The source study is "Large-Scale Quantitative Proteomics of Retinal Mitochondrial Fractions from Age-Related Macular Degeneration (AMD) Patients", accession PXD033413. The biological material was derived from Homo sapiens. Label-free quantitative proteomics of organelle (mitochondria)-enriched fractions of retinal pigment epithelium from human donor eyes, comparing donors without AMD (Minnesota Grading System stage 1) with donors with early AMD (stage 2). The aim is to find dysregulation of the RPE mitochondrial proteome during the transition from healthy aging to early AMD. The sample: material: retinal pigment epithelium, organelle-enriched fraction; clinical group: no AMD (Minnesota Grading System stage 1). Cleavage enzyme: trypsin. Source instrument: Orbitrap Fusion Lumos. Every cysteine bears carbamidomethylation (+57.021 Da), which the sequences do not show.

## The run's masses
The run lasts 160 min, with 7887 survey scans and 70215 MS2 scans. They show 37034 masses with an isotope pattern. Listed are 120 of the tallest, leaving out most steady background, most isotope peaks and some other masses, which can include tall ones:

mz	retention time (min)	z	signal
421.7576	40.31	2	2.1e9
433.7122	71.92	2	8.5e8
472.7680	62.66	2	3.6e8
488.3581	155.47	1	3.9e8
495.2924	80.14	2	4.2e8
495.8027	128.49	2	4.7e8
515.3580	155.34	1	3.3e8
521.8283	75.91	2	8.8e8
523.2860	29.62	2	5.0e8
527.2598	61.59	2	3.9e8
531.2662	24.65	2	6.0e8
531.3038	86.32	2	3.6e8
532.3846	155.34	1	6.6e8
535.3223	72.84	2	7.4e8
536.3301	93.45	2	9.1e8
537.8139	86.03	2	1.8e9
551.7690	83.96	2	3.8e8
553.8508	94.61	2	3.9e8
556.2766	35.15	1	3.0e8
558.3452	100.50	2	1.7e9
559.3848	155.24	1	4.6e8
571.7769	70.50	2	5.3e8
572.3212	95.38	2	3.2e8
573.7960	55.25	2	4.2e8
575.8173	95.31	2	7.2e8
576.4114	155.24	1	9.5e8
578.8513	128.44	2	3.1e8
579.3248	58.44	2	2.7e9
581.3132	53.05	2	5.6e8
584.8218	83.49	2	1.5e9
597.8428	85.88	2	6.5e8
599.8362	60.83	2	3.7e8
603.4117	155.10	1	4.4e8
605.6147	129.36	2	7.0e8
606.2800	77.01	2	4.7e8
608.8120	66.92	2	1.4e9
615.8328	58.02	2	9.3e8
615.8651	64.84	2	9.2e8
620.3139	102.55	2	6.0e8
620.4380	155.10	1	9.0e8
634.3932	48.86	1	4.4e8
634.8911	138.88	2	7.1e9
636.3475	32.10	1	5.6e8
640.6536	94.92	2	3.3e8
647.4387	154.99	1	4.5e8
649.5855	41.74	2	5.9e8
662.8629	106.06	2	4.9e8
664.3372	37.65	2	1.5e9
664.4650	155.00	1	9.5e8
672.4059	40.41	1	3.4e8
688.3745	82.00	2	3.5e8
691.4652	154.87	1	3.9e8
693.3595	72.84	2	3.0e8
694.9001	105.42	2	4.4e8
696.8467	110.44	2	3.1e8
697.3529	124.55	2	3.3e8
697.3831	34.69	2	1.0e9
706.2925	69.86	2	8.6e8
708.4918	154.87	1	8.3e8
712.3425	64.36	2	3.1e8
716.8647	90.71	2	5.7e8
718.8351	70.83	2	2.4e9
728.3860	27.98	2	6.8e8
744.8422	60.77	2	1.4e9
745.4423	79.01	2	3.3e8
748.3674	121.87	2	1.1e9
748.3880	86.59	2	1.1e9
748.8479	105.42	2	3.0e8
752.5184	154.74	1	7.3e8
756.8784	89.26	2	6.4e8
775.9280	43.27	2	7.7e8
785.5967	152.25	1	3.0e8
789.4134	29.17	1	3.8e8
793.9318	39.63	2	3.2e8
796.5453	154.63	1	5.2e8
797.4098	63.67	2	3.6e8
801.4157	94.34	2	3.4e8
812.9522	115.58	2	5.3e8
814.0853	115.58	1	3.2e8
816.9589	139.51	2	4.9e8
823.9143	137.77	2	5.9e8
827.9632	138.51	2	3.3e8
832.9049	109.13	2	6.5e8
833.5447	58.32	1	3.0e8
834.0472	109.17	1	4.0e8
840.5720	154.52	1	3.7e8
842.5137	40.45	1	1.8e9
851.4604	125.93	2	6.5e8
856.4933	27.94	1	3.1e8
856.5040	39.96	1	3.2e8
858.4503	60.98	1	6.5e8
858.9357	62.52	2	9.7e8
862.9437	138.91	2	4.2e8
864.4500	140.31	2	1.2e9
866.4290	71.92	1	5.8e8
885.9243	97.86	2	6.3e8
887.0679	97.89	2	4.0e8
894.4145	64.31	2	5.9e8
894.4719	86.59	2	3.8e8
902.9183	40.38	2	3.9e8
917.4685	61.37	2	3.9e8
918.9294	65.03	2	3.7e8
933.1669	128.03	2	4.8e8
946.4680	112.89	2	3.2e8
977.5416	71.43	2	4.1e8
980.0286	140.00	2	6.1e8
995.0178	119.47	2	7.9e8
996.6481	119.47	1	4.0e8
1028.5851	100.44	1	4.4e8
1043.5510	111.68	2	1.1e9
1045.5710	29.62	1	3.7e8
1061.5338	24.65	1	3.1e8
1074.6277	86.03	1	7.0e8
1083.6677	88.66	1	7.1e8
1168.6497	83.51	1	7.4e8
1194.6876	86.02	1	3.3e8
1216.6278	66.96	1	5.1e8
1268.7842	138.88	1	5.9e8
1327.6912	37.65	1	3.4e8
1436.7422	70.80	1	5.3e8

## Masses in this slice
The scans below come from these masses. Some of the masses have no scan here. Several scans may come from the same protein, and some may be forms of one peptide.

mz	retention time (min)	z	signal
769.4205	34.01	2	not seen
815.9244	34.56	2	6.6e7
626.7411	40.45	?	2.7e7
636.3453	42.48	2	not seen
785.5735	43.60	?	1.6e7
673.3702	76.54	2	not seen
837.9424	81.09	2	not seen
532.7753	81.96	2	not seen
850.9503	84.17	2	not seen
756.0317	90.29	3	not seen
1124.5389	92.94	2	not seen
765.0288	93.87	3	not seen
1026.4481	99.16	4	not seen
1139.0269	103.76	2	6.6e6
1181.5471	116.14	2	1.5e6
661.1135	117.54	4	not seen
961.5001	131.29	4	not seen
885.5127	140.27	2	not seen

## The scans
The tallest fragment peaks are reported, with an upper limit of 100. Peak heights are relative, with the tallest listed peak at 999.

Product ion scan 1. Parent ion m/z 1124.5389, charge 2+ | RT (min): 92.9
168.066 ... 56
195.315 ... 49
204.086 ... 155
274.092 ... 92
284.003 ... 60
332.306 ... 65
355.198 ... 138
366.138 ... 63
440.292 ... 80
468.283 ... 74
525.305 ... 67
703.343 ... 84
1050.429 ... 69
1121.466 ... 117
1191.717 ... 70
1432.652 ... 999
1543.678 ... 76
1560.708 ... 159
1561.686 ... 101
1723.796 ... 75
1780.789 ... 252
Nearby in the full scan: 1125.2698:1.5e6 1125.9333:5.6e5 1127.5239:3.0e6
Best match: IPSAVGYQPTLATD(-h2o)MGTMQER 0.15; else IPSAVGYQPTLAT(-h2o)DMGTMQER 0.10; else IPSAVGYQPTLATDMGT(-h2o)MQER 0.10
Positional isomers that this scan does not fully resolve.
Labelled peaks (first sequence): 355.198 internal-PSAV | 468.283 b5 | 525.305 b6 | 1050.429 y9 | 1121.466 y10 | 1432.652 y13 | 1543.678 y14-NH3 | 1560.708 y14 | 1780.789 y16

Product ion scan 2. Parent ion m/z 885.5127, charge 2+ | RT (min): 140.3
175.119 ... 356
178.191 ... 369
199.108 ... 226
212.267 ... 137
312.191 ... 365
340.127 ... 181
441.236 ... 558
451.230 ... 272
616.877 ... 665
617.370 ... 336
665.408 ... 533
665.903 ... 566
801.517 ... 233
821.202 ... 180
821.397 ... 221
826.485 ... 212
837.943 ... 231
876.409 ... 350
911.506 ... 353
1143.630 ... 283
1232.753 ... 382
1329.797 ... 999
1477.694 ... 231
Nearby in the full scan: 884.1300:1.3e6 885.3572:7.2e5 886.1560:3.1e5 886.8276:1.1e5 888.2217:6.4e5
Best match: TPLEPPPIVVVVMGPPK 0.90
Labelled peaks: 199.108 b2 | 312.191 b3 | 441.236 b4 | 616.877 y12++ | 665.408 y13++ | 826.485 y8 | 1232.753 y12 | 1329.797 y13

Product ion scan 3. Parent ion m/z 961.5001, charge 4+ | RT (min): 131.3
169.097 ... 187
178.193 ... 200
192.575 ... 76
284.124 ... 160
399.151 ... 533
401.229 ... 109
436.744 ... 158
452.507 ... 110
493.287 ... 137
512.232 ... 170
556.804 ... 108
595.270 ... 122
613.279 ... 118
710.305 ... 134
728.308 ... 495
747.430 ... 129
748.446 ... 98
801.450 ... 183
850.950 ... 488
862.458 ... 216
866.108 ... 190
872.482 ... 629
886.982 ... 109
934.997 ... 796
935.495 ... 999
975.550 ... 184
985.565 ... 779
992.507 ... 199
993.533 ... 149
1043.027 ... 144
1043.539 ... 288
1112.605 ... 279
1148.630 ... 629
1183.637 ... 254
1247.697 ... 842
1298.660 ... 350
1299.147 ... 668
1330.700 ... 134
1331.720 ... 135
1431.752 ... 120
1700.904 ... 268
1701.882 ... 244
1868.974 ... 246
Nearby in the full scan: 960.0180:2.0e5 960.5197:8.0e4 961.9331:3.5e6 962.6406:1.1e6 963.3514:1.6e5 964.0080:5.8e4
Best match: KGSITSVQAIYVPADDLTDPAPATTFAHLDATTVLSR 0.90
Labelled peaks: 169.097 b2-NH3 | 284.124 internal-PAD | 399.151 internal-PADD | 401.229 b8++ | 436.744 b9++ | 493.287 b10++ | 512.232 internal-PADDL | 556.804 y10++ | 613.279 internal-PADDLT | 747.430 y7 | 801.450 b8 | 850.950 y16++ | 862.458 y8 | 866.108 y25+++ | 872.482 b9 | 934.997 y18++ | 935.495 y18++ M+1 | 975.550 y9 | 985.565 b10 | 992.507 y19++ | 1043.027 y20++ | 1112.605 y10 | 1148.630 b11 | 1183.637 y11 | 1247.697 b12 | 1298.660 y25++ | 1330.700 y12 | 1431.752 y13 | 1700.904 y16 | 1868.974 y18

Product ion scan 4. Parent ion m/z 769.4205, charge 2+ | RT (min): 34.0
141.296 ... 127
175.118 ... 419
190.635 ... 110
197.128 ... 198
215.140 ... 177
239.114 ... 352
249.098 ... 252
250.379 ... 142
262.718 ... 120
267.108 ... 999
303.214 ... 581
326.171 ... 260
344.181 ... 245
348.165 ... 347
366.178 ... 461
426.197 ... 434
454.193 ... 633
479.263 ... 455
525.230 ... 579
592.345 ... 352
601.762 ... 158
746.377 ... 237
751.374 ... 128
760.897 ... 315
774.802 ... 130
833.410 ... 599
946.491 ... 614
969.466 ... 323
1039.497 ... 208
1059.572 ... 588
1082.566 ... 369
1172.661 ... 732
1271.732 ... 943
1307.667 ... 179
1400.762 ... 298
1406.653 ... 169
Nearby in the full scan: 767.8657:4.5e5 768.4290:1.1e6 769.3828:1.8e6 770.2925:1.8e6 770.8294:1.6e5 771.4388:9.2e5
Best match: HEVLLISAEQDKR 0.99
Labelled peaks: 175.118 y1 | 239.114 a2 | 249.098 b2-H2O | 267.108 b2 | 303.214 y2 | 348.165 b3-H2O | 366.178 b3 | 479.263 b4 | 592.345 b5 | 746.377 y6 | 760.897 p-NH3++ | 833.410 y7 | 946.491 y8 | 1059.572 y9 | 1172.661 y10 | 1271.732 y11 | 1400.762 y12

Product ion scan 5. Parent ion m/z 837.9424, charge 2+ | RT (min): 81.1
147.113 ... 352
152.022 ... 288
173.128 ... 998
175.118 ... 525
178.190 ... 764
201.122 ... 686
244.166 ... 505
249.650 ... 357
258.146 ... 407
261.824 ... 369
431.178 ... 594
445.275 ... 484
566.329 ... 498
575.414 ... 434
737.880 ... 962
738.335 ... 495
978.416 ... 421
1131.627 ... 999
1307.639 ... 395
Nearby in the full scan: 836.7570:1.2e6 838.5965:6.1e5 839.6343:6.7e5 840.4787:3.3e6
Best match: SIDDIGHLIHEGLQK 0.90
Labelled peaks: 147.113 y1 | 173.128 a2 | 201.122 b2 | 258.146 y2-NH3 | 431.178 b4 | 445.275 y4 | 737.880 y13++ | 738.335 b7 | 1131.627 y10

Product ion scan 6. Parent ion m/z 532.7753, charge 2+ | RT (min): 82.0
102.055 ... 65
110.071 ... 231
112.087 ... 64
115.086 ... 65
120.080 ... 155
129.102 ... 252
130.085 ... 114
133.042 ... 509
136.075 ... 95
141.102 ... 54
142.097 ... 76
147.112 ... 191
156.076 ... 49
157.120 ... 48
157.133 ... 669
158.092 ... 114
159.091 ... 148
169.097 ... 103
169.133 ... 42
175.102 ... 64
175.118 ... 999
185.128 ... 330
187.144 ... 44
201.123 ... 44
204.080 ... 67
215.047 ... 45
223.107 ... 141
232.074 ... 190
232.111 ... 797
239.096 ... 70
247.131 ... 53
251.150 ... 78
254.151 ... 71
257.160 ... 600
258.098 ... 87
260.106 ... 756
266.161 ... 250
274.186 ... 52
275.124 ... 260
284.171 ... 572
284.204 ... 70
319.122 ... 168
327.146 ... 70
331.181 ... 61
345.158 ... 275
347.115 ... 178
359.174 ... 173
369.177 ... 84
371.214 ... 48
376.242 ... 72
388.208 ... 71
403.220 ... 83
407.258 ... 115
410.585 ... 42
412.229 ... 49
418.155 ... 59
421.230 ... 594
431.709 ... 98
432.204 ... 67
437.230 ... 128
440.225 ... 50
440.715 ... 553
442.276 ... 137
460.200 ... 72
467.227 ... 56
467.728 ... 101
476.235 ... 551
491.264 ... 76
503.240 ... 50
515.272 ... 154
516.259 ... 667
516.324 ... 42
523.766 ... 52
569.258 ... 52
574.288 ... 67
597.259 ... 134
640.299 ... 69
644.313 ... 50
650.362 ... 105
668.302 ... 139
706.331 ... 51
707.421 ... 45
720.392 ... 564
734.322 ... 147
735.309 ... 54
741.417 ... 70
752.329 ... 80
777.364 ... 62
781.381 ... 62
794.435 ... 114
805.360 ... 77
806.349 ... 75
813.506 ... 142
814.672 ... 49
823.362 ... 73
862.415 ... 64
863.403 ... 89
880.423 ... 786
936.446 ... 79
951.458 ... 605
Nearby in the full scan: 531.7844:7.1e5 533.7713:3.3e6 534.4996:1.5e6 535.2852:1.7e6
Best match: IACWIHHK 0.99
Labelled peaks: 110.071 imm(H) | 129.102 y1-H2O | 130.085 y1-NH3 | 133.042 imm(C(cam)) | 147.112 y1 | 157.133 a2 | 159.091 imm(W) | 185.128 b2 | 266.161 y2-H2O | 284.171 y2 | 327.146 b3-H2O | 345.158 b3 | 388.208 internal-IHH | 403.220 y3-H2O | 418.155 internal-ACW | 421.230 y3 | 432.204 y6-NH3++ | 437.230 internal-WIH | 440.715 y6++ | 460.200 internal-CWI | 476.235 y7++ | 523.766 p-H2O++ | 574.288 internal-WIHH | 597.259 internal-CWIH | 720.392 y5 | 781.381 b6 | 863.403 y6-NH3 | 880.423 y6 | 951.458 y7

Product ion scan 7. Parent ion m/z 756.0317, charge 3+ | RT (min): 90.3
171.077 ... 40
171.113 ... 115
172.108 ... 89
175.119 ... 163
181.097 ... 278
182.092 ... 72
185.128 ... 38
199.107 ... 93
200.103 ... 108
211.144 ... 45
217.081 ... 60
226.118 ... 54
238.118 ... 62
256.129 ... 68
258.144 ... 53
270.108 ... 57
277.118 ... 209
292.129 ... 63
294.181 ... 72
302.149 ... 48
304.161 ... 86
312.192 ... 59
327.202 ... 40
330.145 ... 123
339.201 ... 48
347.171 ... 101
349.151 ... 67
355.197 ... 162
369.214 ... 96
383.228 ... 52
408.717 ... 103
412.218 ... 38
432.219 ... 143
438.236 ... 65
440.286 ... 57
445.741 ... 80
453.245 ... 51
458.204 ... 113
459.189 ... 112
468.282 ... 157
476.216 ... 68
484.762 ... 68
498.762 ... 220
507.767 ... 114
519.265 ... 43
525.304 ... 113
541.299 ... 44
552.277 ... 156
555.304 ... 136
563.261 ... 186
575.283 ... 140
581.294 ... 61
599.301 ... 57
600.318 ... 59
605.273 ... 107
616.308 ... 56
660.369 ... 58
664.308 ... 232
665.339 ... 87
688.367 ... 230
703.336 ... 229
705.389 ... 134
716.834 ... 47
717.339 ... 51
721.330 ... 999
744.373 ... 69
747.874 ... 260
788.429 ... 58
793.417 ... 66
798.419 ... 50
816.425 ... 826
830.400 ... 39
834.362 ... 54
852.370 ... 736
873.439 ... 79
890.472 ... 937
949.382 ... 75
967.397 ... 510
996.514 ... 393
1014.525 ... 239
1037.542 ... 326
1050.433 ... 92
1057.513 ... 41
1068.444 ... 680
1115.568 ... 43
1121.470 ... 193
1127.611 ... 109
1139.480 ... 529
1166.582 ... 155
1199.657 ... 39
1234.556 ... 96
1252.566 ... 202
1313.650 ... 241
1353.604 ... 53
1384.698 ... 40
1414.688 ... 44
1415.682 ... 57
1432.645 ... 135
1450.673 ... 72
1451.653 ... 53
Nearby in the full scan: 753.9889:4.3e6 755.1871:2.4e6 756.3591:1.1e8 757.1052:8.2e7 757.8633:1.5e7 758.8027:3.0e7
Best match: IPSAVGYQPTLATDMGTMQER 0.99
Labelled peaks: 171.113 internal-AV | 175.119 y1 | 181.097 internal-PT-H2O | 185.128 internal-LA | 199.107 internal-PT | 211.144 b2 | 217.081 internal-TD | 226.118 internal-QP | 238.118 internal-PSA-H2O | 256.129 internal-PSA | 258.144 internal-SAV | 292.129 internal-YQ | 294.181 internal-PTL-H2O | 304.161 y2 | 312.192 internal-PTL | 349.151 internal-GYQ | 355.197 internal-PSAV | 369.214 b4 | 383.228 internal-PTLA | 412.218 internal-PSAVG | 432.219 y3 | 440.286 a5 | 468.282 b5 | 525.304 b6 | 563.261 y4 | 575.283 internal-PSAVGY | 599.301 internal-PTLATD | 660.369 a7 | 664.308 y5 | 688.367 b7 | 716.834 y13-H2O++ | 717.339 y13-H2O++ M+1 | 721.330 y6 | 788.429 a8 | 798.419 b8-H2O | 816.425 b8 | 834.362 y7-H2O | 852.370 y7 | 949.382 y8-H2O | 967.397 y8 | 996.514 b10-H2O | 1014.525 b10 | 1050.433 y9-H2O | 1068.444 y9 | 1121.470 y10-H2O | 1127.611 b11 | 1139.480 y10 | 1234.556 y11-H2O | 1252.566 y11 | 1353.604 y12 | 1432.645 y13-H2O | 1450.673 y13
Probable co-eluting peptide: QAFEFPQINYQK, 2+, precursor 756.88. Ions: 200.103 b2 | 347.171 b3 | 438.236 y3 | 476.216 b4 | 552.277 y4 | 793.417 y6 | 890.472 y7 | 1037.542 y8 | 1166.582 y9 | 1313.650 y10 | 1384.698 y11

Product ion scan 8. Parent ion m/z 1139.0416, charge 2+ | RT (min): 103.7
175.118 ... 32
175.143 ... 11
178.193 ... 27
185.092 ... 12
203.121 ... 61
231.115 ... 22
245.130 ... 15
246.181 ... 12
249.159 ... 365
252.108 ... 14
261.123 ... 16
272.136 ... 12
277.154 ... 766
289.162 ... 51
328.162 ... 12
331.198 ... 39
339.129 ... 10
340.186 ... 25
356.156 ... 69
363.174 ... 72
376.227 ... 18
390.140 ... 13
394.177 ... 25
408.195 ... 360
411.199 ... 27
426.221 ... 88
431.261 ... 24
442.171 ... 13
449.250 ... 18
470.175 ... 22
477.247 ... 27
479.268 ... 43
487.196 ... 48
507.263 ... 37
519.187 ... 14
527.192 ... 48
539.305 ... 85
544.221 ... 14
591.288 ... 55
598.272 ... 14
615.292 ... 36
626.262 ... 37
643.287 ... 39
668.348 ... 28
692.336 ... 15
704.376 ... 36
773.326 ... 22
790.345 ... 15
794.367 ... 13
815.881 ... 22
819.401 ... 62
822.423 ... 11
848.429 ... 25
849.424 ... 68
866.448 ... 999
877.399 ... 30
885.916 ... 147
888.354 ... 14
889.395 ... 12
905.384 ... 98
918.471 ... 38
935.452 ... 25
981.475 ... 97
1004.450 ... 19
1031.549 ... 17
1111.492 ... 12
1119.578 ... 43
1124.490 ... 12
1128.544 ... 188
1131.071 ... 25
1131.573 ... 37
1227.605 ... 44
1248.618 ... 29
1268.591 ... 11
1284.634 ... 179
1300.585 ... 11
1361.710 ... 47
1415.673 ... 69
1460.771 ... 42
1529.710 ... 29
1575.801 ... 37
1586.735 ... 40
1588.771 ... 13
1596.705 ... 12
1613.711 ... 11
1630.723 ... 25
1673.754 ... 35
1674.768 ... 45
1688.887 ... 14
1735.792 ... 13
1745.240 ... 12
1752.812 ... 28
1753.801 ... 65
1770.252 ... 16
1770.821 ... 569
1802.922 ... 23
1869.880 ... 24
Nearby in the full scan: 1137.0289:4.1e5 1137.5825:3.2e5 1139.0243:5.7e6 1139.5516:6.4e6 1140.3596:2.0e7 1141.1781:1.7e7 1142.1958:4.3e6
Best match: YIMVPSGNMGVFDPTEIHNR 0.99
Labelled peaks: 175.118 y1 | 185.092 internal-PS | 203.121 internal-MV-CO | 231.115 internal-MV | 245.130 internal-IM | 249.159 a2 | 252.108 internal-HN | 272.136 y2-NH3 | 277.154 b2 | 289.162 y2 | 356.156 internal-PSGN | 408.195 b3 | 426.221 y3 | 479.268 a4 | 487.196 internal-PSGNM | 507.263 b4 | 539.305 y4 | 544.221 internal-PSGNMG | 668.348 y5 | 692.336 internal-PTEIHN | 848.429 y7-H2O | 849.424 y7-NH3 | 866.448 y7 | 877.399 y16-NH3++ | 885.916 y16++ | 935.452 y17++ | 981.475 y8 | 1128.544 y9 | 1227.605 y10 | 1284.634 y11 | 1415.673 y12 | 1529.710 y13 | 1586.735 y14 | 1752.812 y16-H2O | 1753.801 y16-NH3 | 1770.821 y16 | 1869.880 y17

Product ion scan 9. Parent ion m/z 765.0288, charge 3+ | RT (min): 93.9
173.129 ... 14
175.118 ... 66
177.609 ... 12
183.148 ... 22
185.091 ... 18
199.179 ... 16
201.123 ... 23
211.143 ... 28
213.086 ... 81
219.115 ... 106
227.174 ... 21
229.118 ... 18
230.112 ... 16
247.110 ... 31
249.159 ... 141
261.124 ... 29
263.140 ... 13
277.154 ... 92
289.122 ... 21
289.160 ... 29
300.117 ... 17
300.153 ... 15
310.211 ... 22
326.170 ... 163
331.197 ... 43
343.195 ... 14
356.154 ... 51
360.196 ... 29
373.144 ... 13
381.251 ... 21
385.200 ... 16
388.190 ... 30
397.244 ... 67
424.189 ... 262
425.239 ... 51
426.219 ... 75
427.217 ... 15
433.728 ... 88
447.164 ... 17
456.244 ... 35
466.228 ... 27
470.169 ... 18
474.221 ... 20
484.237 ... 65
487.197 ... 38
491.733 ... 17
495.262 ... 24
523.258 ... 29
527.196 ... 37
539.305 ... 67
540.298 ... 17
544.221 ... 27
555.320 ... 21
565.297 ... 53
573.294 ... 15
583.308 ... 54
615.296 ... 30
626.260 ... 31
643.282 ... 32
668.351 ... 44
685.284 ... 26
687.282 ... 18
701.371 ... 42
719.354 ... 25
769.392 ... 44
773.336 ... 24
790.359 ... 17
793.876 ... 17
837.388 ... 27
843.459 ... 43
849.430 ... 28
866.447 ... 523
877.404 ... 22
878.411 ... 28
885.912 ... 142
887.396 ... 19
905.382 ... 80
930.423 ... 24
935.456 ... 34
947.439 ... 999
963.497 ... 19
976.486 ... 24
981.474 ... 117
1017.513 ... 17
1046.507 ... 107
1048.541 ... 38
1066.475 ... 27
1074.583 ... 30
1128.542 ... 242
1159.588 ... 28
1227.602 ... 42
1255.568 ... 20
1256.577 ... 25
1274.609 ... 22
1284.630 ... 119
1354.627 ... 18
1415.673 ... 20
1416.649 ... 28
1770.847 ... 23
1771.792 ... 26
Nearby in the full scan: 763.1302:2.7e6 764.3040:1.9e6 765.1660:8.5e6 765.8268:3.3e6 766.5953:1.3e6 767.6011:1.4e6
Relative to scan 8, the neutral mass is about 16.00 Da heavier. The peaks in common include scan 8's y7, y8, y9, y10, y11, y12, y16++ and y17++. Moved by the same mass: that scan's b3 to 424.189, b4 to 523.258.
Best match: YIM(ox)VPSGNMGVFDPTEIHNR 0.99
Labelled peaks: 175.118 y1 | 185.091 internal-PS | 213.086 internal-DP | 219.115 internal-M(ox)V-CO | 247.110 internal-M(ox)V | 249.159 a2 | 261.124 internal-IM(ox) | 277.154 b2 | 289.160 y2 | 356.154 internal-PSGN | 360.196 internal-IM(ox)V | 385.200 y6++ | 424.189 b3 | 426.219 y3 | 433.728 y7++ | 487.197 internal-PSGNM | 495.262 a4 | 523.258 b4 | 539.305 y4 | 544.221 internal-PSGNMG | 668.351 y5 | 769.392 y6 | 793.876 y14++ | 837.388 y15++ | 849.430 y7-NH3 | 866.447 y7 | 877.404 y16-NH3++ | 878.411 b8 | 885.912 y16++ | 935.456 y17++ | 981.474 y8 | 1066.475 b10 | 1128.542 y9 | 1227.602 y10 | 1284.630 y11 | 1415.673 y12
Probable co-eluting peptide: ASPDLVPMGEWTAR, 2+, precursor 765.37. Ions: 484.237 b5 | 583.308 b6 | 947.439 y8 | 1046.507 y9 | 1159.588 y10

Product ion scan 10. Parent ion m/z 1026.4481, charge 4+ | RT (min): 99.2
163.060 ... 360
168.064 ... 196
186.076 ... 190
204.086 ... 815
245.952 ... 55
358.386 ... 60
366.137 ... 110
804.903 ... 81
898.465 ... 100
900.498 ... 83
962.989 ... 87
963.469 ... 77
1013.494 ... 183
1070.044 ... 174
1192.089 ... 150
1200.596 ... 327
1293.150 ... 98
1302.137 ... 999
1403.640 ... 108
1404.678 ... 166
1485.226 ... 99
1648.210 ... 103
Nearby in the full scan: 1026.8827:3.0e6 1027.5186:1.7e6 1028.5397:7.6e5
Best match: FN(HexNAc2Hex8)LTETSEAEIHQSFQHLLR 0.90
Labelled peaks: 168.064 ox HexNAc-2H2O | 186.076 ox HexNAc-H2O | 204.086 ox HexNAc | 366.137 ox HexHexNAc | 898.465 y15++ | 900.498 y7 | 962.989 y16++ | 1013.494 y17++ | 1070.044 y18++ | 1200.596 Y0++ | 1302.137 Y1++

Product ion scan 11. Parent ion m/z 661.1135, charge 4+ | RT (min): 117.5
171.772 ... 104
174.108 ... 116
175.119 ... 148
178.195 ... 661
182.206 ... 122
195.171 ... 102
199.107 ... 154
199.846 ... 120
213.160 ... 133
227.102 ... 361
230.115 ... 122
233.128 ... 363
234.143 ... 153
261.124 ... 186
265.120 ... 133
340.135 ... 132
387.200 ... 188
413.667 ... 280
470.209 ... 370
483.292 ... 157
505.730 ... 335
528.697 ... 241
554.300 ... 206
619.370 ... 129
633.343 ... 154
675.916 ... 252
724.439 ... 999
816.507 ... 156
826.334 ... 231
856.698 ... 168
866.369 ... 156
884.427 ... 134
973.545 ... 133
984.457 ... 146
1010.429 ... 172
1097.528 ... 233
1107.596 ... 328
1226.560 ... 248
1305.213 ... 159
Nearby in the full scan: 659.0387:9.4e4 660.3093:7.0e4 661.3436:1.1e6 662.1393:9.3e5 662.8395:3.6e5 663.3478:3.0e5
Best match: DRHCAADLALAPLGDAQLVLLRPR 0.90
Labelled peaks: 175.119 y1 | 213.160 internal-LV | 413.667 b7++ | 470.209 b8++ | 483.292 y13+++ | 505.730 b9++ | 619.370 y11++ | 675.916 y12++ | 724.439 y13++ | 816.507 y15++ | 826.334 b7 | 1010.429 b9 | 1107.596 b21++

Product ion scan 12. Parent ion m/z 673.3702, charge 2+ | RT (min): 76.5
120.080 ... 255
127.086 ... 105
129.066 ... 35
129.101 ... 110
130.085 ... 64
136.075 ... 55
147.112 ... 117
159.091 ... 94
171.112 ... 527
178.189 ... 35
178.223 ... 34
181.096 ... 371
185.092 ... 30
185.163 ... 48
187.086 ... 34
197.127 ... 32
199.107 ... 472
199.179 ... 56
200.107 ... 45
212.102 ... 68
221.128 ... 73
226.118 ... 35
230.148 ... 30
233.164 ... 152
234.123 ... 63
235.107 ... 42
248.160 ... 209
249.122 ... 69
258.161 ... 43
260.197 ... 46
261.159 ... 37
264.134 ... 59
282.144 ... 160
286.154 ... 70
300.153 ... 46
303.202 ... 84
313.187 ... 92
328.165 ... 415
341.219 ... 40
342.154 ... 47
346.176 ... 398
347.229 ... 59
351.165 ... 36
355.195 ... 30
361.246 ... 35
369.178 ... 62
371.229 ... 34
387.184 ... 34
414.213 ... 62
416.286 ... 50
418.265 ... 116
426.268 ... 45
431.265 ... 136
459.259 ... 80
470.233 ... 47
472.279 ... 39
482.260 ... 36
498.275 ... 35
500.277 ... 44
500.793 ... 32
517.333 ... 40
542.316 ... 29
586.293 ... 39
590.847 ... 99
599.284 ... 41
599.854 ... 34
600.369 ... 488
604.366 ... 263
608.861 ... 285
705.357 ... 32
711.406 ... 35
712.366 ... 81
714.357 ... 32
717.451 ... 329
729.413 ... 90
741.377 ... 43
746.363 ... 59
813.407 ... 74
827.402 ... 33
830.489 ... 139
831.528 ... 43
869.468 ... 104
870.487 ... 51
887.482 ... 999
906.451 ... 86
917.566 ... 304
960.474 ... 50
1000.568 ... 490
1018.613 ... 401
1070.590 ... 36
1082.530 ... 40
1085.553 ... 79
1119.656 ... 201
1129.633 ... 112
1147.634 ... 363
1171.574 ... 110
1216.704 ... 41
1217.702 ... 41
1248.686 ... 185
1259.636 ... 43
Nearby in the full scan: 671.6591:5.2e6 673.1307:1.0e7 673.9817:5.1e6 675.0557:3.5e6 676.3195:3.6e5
Best match: PTFIGTEPSLGVK 0.99
Labelled peaks: 120.080 imm(F) | 129.101 y1-H2O | 130.085 y1-NH3 | 147.112 y1 | 171.112 a2 | 181.096 b2-H2O | 185.092 internal-PS | 199.107 b2 | 221.128 internal-TF-CO | 233.164 internal-FI-CO | 249.122 internal-TF | 261.159 internal-FI | 303.202 y3 | 328.165 b3-H2O | 346.176 b3 | 355.195 internal-PSLG | 416.286 y4 | 431.265 a4 | 459.259 b4 | 498.275 b5-H2O | 600.369 y6 | 711.406 y7-H2O | 729.413 y7 | 746.363 b7 | 869.468 y9-H2O | 887.482 y9 | 1000.568 y10 | 1129.633 y11-H2O | 1147.634 y11 | 1248.686 y12

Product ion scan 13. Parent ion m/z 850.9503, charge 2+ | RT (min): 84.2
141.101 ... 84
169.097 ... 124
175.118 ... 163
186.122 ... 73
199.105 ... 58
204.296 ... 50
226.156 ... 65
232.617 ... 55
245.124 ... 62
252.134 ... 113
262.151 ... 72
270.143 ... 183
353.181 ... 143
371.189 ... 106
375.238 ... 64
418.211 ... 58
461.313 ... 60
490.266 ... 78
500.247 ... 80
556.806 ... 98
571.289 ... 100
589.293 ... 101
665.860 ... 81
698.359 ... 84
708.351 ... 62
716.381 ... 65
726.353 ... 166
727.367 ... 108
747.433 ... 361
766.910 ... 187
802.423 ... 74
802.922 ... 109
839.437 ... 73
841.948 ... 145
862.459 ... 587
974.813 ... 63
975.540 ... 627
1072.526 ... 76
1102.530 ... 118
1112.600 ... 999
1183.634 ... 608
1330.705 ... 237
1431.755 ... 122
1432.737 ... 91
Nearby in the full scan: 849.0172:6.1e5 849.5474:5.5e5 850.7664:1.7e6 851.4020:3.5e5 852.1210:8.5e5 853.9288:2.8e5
Relative to scan 3, this peptide measures about 2142.09 Da lighter. The peaks in common include that scan's y7, y8, y9, y10, y10++, y11, y12 and y13.
Best match: PATTFAHLDATTVLSR 0.99
Labelled peaks: 141.101 a2 | 169.097 b2 | 175.118 y1 | 245.124 y2-NH3 | 252.134 b3-H2O | 262.151 y2 | 270.143 b3 | 353.181 b4-H2O | 371.189 b4 | 375.238 y3 | 500.247 b5-H2O | 556.806 y10++ | 571.289 b6-H2O | 589.293 b6 | 665.860 y12++ | 698.359 a7 | 708.351 b7-H2O | 716.381 y13++ | 726.353 b7 | 747.433 y7 | 766.910 y14++ | 802.423 y15++ | 802.922 y15++ M+1 | 839.437 b8 | 841.948 p-H2O++ | 862.459 y8 | 975.540 y9 | 1112.600 y10 | 1183.634 y11 | 1330.705 y12 | 1431.755 y13

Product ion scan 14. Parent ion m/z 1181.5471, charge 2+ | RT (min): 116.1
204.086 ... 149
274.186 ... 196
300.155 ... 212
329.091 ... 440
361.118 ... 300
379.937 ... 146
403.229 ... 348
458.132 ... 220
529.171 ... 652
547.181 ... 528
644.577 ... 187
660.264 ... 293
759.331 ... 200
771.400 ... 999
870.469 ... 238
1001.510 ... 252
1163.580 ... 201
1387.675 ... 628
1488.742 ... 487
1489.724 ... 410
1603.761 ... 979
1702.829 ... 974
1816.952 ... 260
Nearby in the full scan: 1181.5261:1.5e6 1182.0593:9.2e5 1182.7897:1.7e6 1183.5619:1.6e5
Best match: EGCEAIVDTGTS(fo)LMVGPVDEVR 0.25; else EGCEAIVDTGT(fo)SLMVGPVDEVR 0.10
Positional isomers that this scan does not fully resolve.
Labelled peaks (first sequence): 274.186 y2 | 329.091 b3-H2O | 361.118 internal-CEA | 403.229 y3 | 458.132 b4-H2O | 529.171 b5-H2O | 547.181 b5 | 660.264 b6 | 759.331 b7 | 771.400 y7 | 870.469 y8 | 1001.510 y9 | 1387.675 y13 | 1488.742 y14 | 1603.761 y15 | 1702.829 y16

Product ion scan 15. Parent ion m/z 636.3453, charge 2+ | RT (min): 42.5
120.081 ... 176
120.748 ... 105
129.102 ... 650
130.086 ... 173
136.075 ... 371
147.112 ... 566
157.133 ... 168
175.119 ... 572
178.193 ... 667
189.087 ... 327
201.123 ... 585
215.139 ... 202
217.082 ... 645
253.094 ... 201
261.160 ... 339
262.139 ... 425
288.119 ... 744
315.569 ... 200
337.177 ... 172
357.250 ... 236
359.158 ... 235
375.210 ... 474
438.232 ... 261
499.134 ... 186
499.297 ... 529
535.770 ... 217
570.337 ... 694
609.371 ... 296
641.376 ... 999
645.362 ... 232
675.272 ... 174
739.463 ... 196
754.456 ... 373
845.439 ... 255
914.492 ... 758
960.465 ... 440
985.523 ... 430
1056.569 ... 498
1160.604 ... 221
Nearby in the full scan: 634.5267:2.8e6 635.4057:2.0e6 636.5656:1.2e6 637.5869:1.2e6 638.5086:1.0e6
Best match: unknown

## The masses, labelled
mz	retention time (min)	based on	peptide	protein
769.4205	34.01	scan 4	HEVLLISAEQDKR	HDLBP
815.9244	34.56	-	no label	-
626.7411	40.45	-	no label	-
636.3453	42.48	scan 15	no label	-
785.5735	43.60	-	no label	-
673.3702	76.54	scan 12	PTFIGTEPSLGVK	BCAT1
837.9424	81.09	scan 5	SIDDIGHLIHEGLQK	TTC17
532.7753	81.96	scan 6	IACWIHHK	CTSD
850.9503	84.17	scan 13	PATTFAHLDATTVLSR	ATP5F1B
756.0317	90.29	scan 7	IPSAVGYQPTLATDMGTMQER	ATP5F1B
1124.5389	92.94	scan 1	IPSAVGYQPTLATD(-h2o)MGTMQER (only a guess)	ATP5F1B, if the peptide is right
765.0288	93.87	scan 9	YIM(ox)VPSGNMGVFDPTEIHNR	CNIH4
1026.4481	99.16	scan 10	FN(HexNAc2Hex8)LTETSEAEIHQSFQHLLR	SERPINA3
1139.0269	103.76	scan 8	YIMVPSGNMGVFDPTEIHNR	CNIH4
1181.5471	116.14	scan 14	EGCEAIVDTGTS(fo)LMVGPVDEVR (only a guess)	CTSD, if the peptide is right
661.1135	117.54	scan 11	DRHCAADLALAPLGDAQLVLLRPR	PTRH1
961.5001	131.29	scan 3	KGSITSVQAIYVPADDLTDPAPATTFAHLDATTVLSR	ATP5F1B
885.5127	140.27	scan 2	TPLEPPPIVVVVMGPPK	BMS1

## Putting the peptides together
- Scans 3, 7 and 13: 3 peptides of ATP synthase F(1) complex subunit beta, mitochondrial (ATP5F1B, P06576). These scans cover residues 325-345 and 351-387 of its 529 residues. Scan 1 may belong here too.